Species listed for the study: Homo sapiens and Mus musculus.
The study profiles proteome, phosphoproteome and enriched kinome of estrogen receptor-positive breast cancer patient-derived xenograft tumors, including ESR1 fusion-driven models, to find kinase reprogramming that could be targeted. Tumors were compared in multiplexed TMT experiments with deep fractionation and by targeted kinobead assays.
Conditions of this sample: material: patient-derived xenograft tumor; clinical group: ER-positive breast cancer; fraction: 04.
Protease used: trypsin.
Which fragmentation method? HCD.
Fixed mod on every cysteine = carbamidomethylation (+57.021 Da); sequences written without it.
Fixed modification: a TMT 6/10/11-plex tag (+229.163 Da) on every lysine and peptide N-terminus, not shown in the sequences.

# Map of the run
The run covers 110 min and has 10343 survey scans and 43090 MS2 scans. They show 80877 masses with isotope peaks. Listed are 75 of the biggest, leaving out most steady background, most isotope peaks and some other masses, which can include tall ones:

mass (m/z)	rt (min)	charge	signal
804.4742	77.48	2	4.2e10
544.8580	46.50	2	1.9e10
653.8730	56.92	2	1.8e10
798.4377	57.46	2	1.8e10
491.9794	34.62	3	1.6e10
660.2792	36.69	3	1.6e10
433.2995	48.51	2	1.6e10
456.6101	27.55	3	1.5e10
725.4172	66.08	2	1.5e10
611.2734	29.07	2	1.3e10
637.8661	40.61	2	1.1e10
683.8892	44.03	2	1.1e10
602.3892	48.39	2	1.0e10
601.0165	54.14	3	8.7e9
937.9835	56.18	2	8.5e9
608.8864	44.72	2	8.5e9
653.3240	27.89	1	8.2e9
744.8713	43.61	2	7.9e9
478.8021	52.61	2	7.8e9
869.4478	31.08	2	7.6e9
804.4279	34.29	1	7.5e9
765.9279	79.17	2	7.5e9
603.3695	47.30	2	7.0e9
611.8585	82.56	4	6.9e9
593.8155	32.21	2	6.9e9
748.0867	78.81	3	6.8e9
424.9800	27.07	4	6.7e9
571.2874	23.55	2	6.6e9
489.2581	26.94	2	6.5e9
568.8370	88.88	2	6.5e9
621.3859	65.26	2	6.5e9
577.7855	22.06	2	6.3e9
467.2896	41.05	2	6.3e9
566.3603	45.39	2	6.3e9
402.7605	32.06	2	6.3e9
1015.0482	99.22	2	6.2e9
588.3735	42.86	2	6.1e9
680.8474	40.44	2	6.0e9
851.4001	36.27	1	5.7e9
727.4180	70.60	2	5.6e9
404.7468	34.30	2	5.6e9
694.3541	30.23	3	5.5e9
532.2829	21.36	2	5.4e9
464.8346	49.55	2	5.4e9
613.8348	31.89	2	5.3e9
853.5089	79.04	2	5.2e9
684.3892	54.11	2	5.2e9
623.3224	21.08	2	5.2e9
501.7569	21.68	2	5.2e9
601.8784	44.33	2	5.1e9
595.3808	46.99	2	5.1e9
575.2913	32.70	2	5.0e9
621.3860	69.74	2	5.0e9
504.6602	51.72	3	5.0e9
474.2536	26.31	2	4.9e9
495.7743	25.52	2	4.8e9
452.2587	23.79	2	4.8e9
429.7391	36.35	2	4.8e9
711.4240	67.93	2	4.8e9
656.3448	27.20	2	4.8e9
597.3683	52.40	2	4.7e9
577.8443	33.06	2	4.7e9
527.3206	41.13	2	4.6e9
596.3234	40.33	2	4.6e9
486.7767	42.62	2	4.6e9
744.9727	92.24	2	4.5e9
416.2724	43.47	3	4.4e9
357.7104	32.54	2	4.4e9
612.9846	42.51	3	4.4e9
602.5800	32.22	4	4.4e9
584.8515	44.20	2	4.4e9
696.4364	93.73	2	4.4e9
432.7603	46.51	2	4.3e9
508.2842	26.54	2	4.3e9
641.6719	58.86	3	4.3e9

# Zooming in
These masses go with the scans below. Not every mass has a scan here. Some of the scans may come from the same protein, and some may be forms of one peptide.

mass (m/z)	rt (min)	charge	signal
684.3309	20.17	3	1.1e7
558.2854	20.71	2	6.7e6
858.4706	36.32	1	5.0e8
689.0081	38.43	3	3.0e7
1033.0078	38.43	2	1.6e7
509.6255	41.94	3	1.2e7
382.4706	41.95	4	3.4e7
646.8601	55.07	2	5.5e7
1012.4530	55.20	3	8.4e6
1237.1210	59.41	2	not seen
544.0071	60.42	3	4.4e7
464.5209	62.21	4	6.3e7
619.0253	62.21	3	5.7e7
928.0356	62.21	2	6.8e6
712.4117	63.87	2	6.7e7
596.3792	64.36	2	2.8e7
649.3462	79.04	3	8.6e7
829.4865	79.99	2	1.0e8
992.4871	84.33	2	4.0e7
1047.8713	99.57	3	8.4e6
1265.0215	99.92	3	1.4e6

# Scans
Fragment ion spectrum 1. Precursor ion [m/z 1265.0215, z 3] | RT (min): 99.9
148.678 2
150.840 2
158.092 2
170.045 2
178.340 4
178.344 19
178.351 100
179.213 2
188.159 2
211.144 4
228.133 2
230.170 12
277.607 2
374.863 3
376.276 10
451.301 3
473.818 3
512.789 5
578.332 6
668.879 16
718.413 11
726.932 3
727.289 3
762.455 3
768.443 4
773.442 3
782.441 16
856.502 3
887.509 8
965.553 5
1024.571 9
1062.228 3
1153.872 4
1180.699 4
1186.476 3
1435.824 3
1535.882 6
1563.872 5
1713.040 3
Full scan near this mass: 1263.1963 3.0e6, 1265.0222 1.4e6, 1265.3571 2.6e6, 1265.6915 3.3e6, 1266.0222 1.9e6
Ranked matches:
1. NVGVRPGDAIQVQPLVGAVLQAEEM(+15.99)DVALSDK [highly likely]
Source protein: ATPase family gene 2 protein homolog A (AFG2A, Q8NB90, Homo sapiens)
Marked peaks: int VGA 228.133; cleaved tag 230.170; y1 376.276; b8(2+) 512.789; y3 578.332; b11(2+) 668.879; b12(2+) 718.413; y5 762.455; b13-H2O(2+) 773.442; b13(2+) 782.441; b15(2+) 887.509; b17(2+) 965.553; b8 1024.571; b12 1435.824; a13 1535.882; b13 1563.872

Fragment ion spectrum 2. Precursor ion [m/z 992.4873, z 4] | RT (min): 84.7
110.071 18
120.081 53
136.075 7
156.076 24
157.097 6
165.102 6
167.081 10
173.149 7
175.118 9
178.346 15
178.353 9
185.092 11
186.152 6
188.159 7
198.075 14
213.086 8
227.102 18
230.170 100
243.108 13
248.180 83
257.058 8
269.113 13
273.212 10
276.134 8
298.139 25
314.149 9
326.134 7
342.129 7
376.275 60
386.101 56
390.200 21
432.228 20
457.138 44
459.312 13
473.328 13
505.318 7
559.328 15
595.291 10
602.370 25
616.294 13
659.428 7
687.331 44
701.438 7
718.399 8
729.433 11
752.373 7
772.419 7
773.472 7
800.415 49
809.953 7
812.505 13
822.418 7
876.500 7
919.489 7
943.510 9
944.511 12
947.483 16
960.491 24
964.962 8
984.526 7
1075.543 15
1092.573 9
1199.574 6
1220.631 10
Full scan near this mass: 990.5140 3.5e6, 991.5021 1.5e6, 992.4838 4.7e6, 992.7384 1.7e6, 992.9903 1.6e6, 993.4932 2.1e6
Ranked matches: unidentified

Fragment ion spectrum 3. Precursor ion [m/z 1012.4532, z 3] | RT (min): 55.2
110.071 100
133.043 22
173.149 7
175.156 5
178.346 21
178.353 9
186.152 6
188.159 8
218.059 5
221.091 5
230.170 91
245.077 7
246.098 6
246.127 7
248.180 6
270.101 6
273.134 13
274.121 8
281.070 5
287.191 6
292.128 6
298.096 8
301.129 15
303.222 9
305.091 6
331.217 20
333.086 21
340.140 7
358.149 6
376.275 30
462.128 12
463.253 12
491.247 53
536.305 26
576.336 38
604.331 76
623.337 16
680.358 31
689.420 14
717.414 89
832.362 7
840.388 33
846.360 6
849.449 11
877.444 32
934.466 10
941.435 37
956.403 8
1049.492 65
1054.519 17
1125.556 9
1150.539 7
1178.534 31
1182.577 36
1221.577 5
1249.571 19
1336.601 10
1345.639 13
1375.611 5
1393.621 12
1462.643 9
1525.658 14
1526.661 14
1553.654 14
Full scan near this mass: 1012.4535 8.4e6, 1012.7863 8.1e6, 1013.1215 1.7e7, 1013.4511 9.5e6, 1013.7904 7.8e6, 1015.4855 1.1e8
Ranked matches:
1. TCLICGDEASGCHYGALTCGSCK [almost certain]
Source protein: Androgen receptor (AR, P10275, Homo sapiens)
Marked peaks: imm H 110.071; imm C(cam) 133.043; int CG 218.059; int YG 221.091; cleaved tag 230.170; int DE 245.077; int CL-CO 246.127; int CH-CO 270.101; int HY-CO 273.134; int CL 274.121; int YGA 292.128; int CH 298.096; int HY 301.129; a1 303.222; int SGC 305.091; b1 331.217; int CGD 333.086; int HYG 358.149; y1 376.275; int CGDE 462.128; a2 463.253; b2 491.247; y2 536.305; a3 576.336; b3 604.331; y3 623.337; y4 680.358; a4 689.420; b4 717.414; y5 840.388; a5 849.449; b5 877.444; b6 934.466; y6 941.435; b7 1049.492; y7 1054.519; y8 1125.556; a8 1150.539; b8 1178.534; y9 1182.577; a9 1221.577; b9 1249.571; b10 1336.601; y10 1345.639; b11-H2O 1375.611; b11 1393.621; a12 1525.658; a12 13C 1526.661; b12 1553.654

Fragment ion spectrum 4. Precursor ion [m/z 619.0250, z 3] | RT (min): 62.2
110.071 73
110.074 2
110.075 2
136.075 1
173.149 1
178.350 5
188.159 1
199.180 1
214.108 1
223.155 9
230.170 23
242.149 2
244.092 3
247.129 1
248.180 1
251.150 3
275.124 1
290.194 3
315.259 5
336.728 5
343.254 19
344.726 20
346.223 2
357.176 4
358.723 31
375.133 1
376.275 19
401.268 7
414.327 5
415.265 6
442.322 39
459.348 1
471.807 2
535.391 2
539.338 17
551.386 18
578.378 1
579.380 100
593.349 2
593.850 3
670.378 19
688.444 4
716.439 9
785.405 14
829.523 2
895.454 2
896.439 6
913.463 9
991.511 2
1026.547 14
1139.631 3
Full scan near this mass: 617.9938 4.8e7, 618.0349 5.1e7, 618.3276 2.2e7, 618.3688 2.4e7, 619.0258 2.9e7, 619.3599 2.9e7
Ranked matches:
1. LVHHILQDMYK [almost certain]
Source protein: THUMP domain-containing protein 1 (THUMPD1, Q9NXG2, Homo sapiens)
Marked peaks: imm H 110.071; imm Y 136.075; int HI-CO 223.155; cleaved tag 230.170; int LQ 242.149; int QD 244.092; int HH-CO 247.129; int HI 251.150; int HH 275.124; b3(2+) 290.194; a1 315.259; b1 343.254; int LQD 357.176; b4(2+) 358.723; int QDM 375.133; y1 376.275; a2 414.327; b5(2+) 415.265; b2 442.322; b6(2+) 471.807; y2 539.338; a3 551.386; b3 579.380; b8(2+) 593.349; y3 670.378; a4 688.444; b4 716.439; y4 785.405; b5 829.523; y5-H2O 895.454; y5-NH3 896.439; y5 913.463; y6 1026.547; y7 1139.631

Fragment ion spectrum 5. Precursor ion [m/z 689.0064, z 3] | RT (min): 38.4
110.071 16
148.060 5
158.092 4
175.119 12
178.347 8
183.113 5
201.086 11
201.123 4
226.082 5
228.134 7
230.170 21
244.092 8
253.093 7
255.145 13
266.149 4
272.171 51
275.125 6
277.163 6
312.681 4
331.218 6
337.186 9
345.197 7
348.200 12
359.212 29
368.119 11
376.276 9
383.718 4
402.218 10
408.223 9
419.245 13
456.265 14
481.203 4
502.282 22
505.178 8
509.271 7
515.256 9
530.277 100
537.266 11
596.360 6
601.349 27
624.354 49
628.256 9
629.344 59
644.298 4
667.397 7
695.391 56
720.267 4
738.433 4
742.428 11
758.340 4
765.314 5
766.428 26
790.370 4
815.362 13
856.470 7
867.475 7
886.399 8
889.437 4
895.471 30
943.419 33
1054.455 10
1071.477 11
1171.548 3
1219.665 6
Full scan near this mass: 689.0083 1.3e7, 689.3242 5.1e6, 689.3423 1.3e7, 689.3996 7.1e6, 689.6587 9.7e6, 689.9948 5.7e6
Ranked matches:
1. EPPAAAEVQGAGNENEPR [almost certain]
Source protein: Na(+)/H(+) exchange regulatory cofactor NHE-RF1 (NHERF1, O14745, Homo sapiens)
Marked peaks: y1-NH3 158.092; y1 175.119; int AE 201.086; int NE-H2O 226.082; int VQ 228.134; cleaved tag 230.170; int NE 244.092; y2-NH3 255.145; int PPA 266.149; y2 272.171; a1 331.218; int PPAA 337.186; b1 359.212; int PPAAA 408.223; b2 456.265; y4 515.256; int PPAAAE 537.266; a4 596.360; b4 624.354; y5 644.298; a5 667.397; b5 695.391; a6 738.433; y6 758.340; b6 766.428; y7 815.362; a7 867.475; y8 886.399; b7 895.471; y9 943.419; y10-NH3 1054.455; y10 1071.477

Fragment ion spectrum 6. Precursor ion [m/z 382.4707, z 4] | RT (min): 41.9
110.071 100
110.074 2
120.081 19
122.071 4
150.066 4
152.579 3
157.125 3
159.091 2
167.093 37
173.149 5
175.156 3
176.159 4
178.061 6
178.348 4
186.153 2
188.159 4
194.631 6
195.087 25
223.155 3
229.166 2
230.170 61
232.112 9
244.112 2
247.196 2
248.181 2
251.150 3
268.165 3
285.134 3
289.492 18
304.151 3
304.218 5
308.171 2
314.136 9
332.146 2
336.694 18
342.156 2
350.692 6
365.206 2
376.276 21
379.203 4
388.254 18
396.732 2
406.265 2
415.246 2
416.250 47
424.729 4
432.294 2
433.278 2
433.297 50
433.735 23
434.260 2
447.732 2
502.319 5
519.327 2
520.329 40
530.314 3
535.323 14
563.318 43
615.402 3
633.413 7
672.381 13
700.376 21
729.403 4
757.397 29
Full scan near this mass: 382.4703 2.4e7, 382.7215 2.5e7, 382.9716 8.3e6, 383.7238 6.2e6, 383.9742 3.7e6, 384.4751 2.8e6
Ranked matches:
1. WFHGHLSGK [almost certain]
Source protein: Isoform 2 of Tyrosine-protein phosphatase non-receptor type 11 (PTPN11, Q06124-1, Homo sapiens) (or a close relative)
Marked peaks: imm H 110.071; imm F 120.081; imm W 159.091; int HG-CO 167.093; int HG 195.087; int HL-CO 223.155; cleaved tag 230.170; int HL 251.150; int FH 285.134; int GHL 308.171; int HGH 332.146; int FHG 342.156; b3(2+) 350.692; y1 376.276; b4(2+) 379.203; a1 388.254; b1 416.250; y2 433.297; b5(2+) 447.732; y3-H2O 502.319; y3 520.329; a2 535.323; b2 563.318; y4-H2O 615.402; y4 633.413; a3 672.381; b3 700.376; a4 729.403; b4 757.397

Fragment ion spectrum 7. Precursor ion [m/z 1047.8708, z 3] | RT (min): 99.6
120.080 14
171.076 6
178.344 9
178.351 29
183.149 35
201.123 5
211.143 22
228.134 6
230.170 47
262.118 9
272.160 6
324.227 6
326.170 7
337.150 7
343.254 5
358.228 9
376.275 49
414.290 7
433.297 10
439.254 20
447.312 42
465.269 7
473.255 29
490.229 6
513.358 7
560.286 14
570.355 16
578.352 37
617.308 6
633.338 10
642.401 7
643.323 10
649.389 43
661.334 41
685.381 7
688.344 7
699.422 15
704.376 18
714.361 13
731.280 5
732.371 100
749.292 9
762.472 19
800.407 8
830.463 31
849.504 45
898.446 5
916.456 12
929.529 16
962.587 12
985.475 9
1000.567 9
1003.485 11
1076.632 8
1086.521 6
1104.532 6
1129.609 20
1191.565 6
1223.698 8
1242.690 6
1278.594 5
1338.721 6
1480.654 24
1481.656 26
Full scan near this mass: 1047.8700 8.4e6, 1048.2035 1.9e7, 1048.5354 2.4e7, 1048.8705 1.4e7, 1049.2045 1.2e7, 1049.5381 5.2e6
Ranked matches:
1. QDSTAPSSTSSSDPILDFNISLAMAK [almost certain]
Source protein: Na(+)/H(+) exchange regulatory cofactor NHE-RF1 (NHERF1, O14745, Homo sapiens)
Marked peaks: imm F 120.080; int PI-CO 183.149; int IS 201.123; int PI 211.143; int NI 228.134; cleaved tag 230.170; int FN 262.118; int SLA 272.160; int PIL 324.227; int DPI 326.170; b1 358.228; y1 376.275; int DPIL 439.254; y2 447.312; b2 473.255; int LDFN 490.229; b3 560.286; y3 578.352; a4 633.338; b4-H2O 643.323; y4 649.389; b4 661.334; a5 704.376; b5-H2O 714.361; b5 732.371; y5 762.472; y6 849.504; b7-H2O 898.446; b7 916.456; y7 962.587; b8-H2O 985.475; b8 1003.485; y8 1076.632; b9-H2O 1086.521; b9 1104.532; b10 1191.565; y9 1223.698; b11 1278.594; y10 1338.721; b13 1480.654; b13 13C 1481.656

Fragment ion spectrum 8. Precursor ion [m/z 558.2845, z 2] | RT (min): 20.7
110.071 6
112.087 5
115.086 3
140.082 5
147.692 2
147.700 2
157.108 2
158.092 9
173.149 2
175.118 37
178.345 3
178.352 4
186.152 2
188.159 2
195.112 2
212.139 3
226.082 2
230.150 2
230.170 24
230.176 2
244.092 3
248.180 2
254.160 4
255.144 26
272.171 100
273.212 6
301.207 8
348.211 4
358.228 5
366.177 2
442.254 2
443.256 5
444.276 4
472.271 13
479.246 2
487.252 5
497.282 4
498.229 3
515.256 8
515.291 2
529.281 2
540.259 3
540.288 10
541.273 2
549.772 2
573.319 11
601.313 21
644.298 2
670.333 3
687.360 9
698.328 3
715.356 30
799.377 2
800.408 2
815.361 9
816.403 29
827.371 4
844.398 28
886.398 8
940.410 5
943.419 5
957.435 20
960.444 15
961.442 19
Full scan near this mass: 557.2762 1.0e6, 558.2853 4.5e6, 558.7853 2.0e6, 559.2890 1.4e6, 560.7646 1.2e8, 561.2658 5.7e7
Against scan 5, the neutral mass is about 949.44 Da lighter. The peaks in common include that scan's y1, y2, y4, y5 and y7.
Ranked matches:
1. AGNENEPR [almost certain]
Source protein: Na(+)/H(+) exchange regulatory cofactor NHE-RF1 (NHERF1, O14745, Homo sapiens)
Marked peaks: imm R-NH3 112.087; y1-H2O 157.108; y1-NH3 158.092; y1 175.118; int NE-H2O 226.082; cleaved tag 230.170; int NE 244.092; y2-H2O 254.160; y2-NH3 255.144; y2 272.171; a1 273.212; b1 301.207; b2 358.228; a3 444.276; b3 472.271; y4-NH3 498.229; y4 515.256; parent-NH3(2+) 549.772; a4 573.319; b4 601.313; y5 644.298; a5 687.360; b5-NH3 698.328; b5 715.356; y7 815.361; a6 816.403; b6-NH3 827.371; b6 844.398

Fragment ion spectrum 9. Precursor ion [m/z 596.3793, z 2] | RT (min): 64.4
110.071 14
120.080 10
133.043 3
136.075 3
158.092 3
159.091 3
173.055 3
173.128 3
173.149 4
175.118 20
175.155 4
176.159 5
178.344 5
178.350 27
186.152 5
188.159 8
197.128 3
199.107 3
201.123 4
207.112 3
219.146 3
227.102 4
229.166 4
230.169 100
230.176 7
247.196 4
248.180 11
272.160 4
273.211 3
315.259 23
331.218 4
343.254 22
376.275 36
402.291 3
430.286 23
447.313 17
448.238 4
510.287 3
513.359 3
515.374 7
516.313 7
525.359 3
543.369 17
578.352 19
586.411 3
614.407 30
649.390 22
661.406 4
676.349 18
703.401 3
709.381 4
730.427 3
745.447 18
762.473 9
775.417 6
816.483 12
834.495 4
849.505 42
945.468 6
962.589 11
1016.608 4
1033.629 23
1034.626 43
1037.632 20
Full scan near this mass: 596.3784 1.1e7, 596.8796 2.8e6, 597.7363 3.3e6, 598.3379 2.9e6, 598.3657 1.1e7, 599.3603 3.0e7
Relative to scan 7, the neutral mass is about 1949.85 Da lighter. Shared peaks include that scan's y1, y2, y3, y4, y5 and y6.
Ranked matches:
1. ISLAMAK [almost certain]
Source protein: Na(+)/H(+) exchange regulatory cofactor NHE-RF1 (NHERF1, O14745, Homo sapiens)
Marked peaks: int SL-CO 173.128; int SL 201.123; cleaved tag 230.169; int SLA 272.160; a1 315.259; b1 343.254; y1 376.275; a2 402.291; b2 430.286; y2 447.313; a3 515.374; b3-H2O 525.359; b3 543.369; y3 578.352; a4 586.411; b4 614.407; y4 649.390; b5 745.447; y5 762.473; b6 816.483; y6 849.505

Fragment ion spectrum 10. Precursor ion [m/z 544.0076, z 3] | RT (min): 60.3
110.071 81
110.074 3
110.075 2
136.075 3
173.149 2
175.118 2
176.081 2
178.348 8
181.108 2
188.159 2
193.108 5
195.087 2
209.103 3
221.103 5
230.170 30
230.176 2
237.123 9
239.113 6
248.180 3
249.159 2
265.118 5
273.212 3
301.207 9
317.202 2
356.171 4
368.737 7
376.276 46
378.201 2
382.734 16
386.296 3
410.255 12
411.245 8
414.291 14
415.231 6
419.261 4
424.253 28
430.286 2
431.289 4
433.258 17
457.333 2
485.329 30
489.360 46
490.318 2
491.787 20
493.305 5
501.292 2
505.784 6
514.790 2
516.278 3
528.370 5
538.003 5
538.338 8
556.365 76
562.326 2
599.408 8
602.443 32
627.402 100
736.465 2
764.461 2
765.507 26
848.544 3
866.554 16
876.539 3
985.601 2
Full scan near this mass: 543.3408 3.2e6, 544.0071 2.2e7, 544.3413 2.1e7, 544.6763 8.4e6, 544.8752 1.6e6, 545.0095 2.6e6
Ranked matches:
1. AIAAAHTYLLK [almost certain]
Source protein: Cartilage-associated protein (Crtap, Q9CYD3, Mus musculus)
Marked peaks: imm H 110.071; imm Y 136.075; int AH-CO 181.108; int AH 209.103; int HT-H2O 221.103; cleaved tag 230.170; int TY-CO 237.123; int HT 239.113; int TY 265.118; a1 273.212; b1 301.207; y1 376.276; int TYL 378.201; b6(2+) 382.734; a2 386.296; b2 414.291; b7-H2O(2+) 424.253; b7(2+) 433.258; a3 457.333; b3 485.329; y2 489.360; y6-H2O(2+) 493.305; b8-H2O(2+) 505.784; b8(2+) 514.790; a4 528.370; parent-H2O(3+) 538.003; parent-H2O(3+) 13C 538.338; b4 556.365; b9-H2O(2+) 562.326; a5 599.408; y3 602.443; b5 627.402; a6 736.465; b6 764.461; y4 765.507; y5-H2O 848.544; y5 866.554; y6-H2O 985.601

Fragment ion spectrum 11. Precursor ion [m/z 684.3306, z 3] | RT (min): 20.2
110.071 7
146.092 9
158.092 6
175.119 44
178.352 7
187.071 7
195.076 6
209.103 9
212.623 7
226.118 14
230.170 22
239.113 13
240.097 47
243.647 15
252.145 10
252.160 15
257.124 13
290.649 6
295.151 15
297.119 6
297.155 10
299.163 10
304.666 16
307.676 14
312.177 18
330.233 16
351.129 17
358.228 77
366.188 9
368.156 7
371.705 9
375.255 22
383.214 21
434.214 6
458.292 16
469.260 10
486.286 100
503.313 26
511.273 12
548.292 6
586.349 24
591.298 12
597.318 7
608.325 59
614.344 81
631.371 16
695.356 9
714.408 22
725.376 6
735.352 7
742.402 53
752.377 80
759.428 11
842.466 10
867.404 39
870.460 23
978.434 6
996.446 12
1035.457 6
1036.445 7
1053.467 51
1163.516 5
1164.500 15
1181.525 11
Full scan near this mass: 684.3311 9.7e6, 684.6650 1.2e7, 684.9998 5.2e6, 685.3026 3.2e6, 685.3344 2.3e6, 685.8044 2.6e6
Ranked matches:
1. QQQQQQGEDGSPQAHR [almost certain]
Source protein: Androgen receptor (AR, P10275, Homo sapiens)
Marked peaks: imm H 110.071; y1-NH3 158.092; y1 175.119; int GE 187.071; int AH 209.103; int PQ 226.118; cleaved tag 230.170; int QQ 257.124; y2-NH3 295.151; int PQA 297.155; y5(2+) 304.666; y2 312.177; a1 330.233; b1 358.228; y3-NH3 366.188; y3 383.214; int PQAH 434.214; a2 458.292; b2-NH3 469.260; b2 486.286; y4 511.273; a3 586.349; y5-NH3 591.298; b3-NH3 597.318; y5 608.325; b3 614.344; y6 695.356; a4 714.408; b4-NH3 725.376; y7-NH3 735.352; b4 742.402; y7 752.377; a5 842.466; y8 867.404; b5 870.460; y9-H2O 978.434; y9 996.446; y10-H2O 1035.457; y10-NH3 1036.445; y10 1053.467; y11-H2O 1163.516; y11-NH3 1164.500; y11 1181.525

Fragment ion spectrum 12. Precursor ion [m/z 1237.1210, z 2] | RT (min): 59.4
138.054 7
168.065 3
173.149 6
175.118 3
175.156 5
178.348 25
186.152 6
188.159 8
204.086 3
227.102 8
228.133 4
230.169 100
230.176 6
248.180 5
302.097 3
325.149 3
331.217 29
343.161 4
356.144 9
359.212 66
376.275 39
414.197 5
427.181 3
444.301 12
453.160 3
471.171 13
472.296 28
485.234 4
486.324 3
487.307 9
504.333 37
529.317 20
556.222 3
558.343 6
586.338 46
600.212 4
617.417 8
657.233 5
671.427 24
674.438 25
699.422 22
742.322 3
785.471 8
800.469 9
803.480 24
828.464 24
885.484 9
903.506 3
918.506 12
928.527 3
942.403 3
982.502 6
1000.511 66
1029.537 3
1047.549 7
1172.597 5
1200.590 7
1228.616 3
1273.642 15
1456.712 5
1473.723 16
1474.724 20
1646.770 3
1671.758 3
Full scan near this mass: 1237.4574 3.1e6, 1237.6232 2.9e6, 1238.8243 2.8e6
Ranked matches:
1. ELGGLEGDP(+15.99)SPEEDEGIQK [more likely than not]
Source protein: Protein canopy homolog 3 (CNPY3, Q9BT09, Homo sapiens), if the peptide is right
Marked peaks: int PE 227.102; int LGG 228.133; cleaved tag 230.169; int EGD 302.097; a1 331.217; int PEE 356.144; b1 359.212; y1 376.275; int P(+15.99)SPE 427.181; a2 444.301; int PEED 471.171; b2 472.296; y2-H2O 486.324; y2-NH3 487.307; y2 504.333; b3 529.317; int P(+15.99)SPEE 556.222; a4 558.343; b4 586.338; int PEEDE 600.212; y3 617.417; int PEEDEG 657.233; a5 671.427; y4 674.438; b5 699.422; y5-H2O 785.471; a6 800.469; y5 803.480; b6 828.464; b7 885.484; y6 918.506; b8-H2O 982.502; b8 1000.511; y7-H2O 1029.537; y7 1047.549; a10 1172.597; b10 1200.590; y9 1273.642; y11 1473.723; y11 13C 1474.724

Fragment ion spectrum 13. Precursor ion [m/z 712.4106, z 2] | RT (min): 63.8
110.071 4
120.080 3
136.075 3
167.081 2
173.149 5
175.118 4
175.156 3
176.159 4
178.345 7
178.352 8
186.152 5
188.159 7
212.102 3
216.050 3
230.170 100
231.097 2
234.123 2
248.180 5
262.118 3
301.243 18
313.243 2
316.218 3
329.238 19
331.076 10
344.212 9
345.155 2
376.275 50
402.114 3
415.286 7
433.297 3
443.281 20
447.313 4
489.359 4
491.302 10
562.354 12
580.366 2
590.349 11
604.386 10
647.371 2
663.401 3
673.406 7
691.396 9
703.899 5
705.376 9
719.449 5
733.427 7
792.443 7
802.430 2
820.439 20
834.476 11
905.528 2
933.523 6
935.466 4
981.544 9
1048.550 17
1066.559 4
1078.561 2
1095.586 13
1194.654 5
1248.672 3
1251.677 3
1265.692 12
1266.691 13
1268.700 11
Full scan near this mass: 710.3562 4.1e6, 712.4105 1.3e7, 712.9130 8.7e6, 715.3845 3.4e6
Ranked matches:
1. VNFTEIDK [almost certain]
Source protein: ATPase family gene 2 protein homolog A (AFG2A, Q8NB90, Homo sapiens)
Marked peaks: imm F 120.080; cleaved tag 230.170; int TE 231.097; int NF-CO 234.123; int NF 262.118; a1 301.243; b1 329.238; y1 376.275; a2 415.286; b2 443.281; y2 491.302; a3 562.354; b3 590.349; y3 604.386; a4 663.401; b4 691.396; parent-NH3(2+) 703.899; y4 733.427; a5 792.443; b5-H2O 802.430; b5 820.439; y5 834.476; a6 905.528; b6 933.523; y6 981.544; b7 1048.550; y7-NH3 1078.561; y7 1095.586

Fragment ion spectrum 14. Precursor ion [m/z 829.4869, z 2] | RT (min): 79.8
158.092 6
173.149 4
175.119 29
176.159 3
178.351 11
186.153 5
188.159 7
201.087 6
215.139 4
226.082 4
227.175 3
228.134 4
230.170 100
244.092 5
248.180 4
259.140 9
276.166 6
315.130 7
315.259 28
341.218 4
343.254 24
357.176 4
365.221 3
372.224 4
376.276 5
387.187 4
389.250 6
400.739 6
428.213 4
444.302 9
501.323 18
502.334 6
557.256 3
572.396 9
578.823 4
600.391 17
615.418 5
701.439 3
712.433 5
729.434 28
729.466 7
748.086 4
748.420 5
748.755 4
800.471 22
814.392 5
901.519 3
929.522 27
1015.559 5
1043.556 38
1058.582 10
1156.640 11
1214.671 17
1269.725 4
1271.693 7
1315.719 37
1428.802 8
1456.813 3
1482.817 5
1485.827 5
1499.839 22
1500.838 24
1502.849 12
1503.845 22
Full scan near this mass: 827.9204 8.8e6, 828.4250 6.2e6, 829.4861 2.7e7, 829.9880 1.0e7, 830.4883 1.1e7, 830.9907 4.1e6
Ranked matches:
1. ITGVEAENLLLTR [almost certain]
Source protein: Isoform 2 of Tyrosine-protein phosphatase non-receptor type 11 (PTPN11, Q06124-1, Homo sapiens) (or a close relative)
Marked peaks: y1-NH3 158.092; y1 175.119; int EA 201.087; int LT 215.139; int EN-H2O 226.082; int LL 227.175; int NL 228.134; cleaved tag 230.170; int EN 244.092; y2-NH3 259.140; y2 276.166; int AEN 315.130; a1 315.259; int NLL 341.218; b1 343.254; int ENL 357.176; y3-NH3 372.224; int TGVE 387.187; y3 389.250; int AENL 428.213; b2 444.302; b3 501.323; y4 502.334; a4 572.396; b4 600.391; y5 615.418; a5 701.439; y6-NH3 712.433; b5 729.434; y6 729.466; b6 800.471; a8 1015.559; b8 1043.556; y9 1058.582; b9 1156.640; y11 1214.671; b10 1269.725; y12 1315.719

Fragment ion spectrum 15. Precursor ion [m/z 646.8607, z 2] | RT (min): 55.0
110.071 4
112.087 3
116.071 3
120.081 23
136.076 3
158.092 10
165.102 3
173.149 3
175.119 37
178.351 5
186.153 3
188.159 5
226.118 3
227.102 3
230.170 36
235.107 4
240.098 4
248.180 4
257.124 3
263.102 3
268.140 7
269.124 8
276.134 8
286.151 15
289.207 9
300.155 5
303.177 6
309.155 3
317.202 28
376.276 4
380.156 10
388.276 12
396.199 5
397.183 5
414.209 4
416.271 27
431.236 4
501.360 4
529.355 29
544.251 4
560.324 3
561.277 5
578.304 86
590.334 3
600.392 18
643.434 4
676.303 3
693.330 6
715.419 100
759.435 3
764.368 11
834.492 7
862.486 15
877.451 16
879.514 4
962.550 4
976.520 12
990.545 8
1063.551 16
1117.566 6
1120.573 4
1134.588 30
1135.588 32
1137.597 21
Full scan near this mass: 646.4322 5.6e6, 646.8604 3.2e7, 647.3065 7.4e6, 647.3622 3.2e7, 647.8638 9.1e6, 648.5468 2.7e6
Ranked matches:
1. SVLADFQQR [almost certain]
Source protein: Cartilage-associated protein (Crtap, Q9CYD3, Mus musculus)
Marked peaks: imm R-NH3 112.087; imm F 120.081; y1-NH3 158.092; y1 175.119; cleaved tag 230.170; int DF-CO 235.107; int QQ 257.124; int DF 263.102; int FQ 276.134; y2-NH3 286.151; a1 289.207; int LAD 300.155; y2 303.177; b1 317.202; a2 388.276; y3-NH3 414.209; b2 416.271; y3 431.236; a3 501.360; b3 529.355; y4-NH3 561.277; y4 578.304; b4 600.392; y5-NH3 676.303; y5 693.330; b5 715.419; y6 764.368; a6 834.492; b6 862.486; y7 877.451; a7 962.550; y8 976.520; b7 990.545

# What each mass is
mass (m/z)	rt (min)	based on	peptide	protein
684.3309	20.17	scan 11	QQQQQQGEDGSPQAHR	AR
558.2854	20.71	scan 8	AGNENEPR	NHERF1
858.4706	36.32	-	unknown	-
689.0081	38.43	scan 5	EPPAAAEVQGAGNENEPR	NHERF1
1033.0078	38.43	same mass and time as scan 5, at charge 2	EPPAAAEVQGAGNENEPR	NHERF1
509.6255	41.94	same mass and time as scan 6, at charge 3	WFHGHLSGK	PTPN11 (or a close relative)
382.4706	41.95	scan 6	WFHGHLSGK	PTPN11 (or a close relative)
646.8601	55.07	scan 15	SVLADFQQR	Crtap
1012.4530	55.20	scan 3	TCLICGDEASGCHYGALTCGSCK	AR
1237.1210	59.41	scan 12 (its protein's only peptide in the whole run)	ELGGLEGDP(+15.99)SPEEDEGIQK (uncertain)	CNPY3, if the peptide is right (rests on one peptide)
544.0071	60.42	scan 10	AIAAAHTYLLK	Crtap
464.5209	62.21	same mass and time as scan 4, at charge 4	LVHHILQDMYK	THUMPD1
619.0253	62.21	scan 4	LVHHILQDMYK	THUMPD1
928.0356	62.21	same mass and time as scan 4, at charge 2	LVHHILQDMYK	THUMPD1
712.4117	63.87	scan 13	VNFTEIDK	AFG2A
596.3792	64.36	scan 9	ISLAMAK	NHERF1
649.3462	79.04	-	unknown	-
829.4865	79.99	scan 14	ITGVEAENLLLTR	PTPN11 (or a close relative)
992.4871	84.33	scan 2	unknown	-
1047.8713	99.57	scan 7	QDSTAPSSTSSSDPILDFNISLAMAK	NHERF1
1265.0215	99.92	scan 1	NVGVRPGDAIQVQPLVGAVLQAEEM(+15.99)DVALSDK	AFG2A

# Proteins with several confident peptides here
- Scans 1 and 13: 2 peptides of ATPase family gene 2 protein homolog A (AFG2A, Q8NB90, Homo sapiens). These scans cover residues 120-151 and 332-339 of its 893 residues.
- Scans 3 and 11: 2 peptides of Androgen receptor (AR, P10275, Homo sapiens). These scans cover residues 86-101 and 559-581 of its 920 residues.
- Scans 5, 7, 8 and 9: 4 peptides of Na(+)/H(+) exchange regulatory cofactor NHE-RF1 (NHERF1, O14745, Homo sapiens). These scans cover residues 121-138 and 306-331 of its 358 residues.
- Scans 6 and 14: 2 peptides of Isoform 2 of Tyrosine-protein phosphatase non-receptor type 11 (PTPN11, Q06124-1, Homo sapiens). These scans cover residues 11-23 and 112-120 of its 597 residues. Each could also come from a close relative.
- Scans 10 and 15: 2 peptides of Cartilage-associated protein (Crtap, Q9CYD3, Mus musculus). These scans cover residues 136-144 and 163-173 of its 400 residues.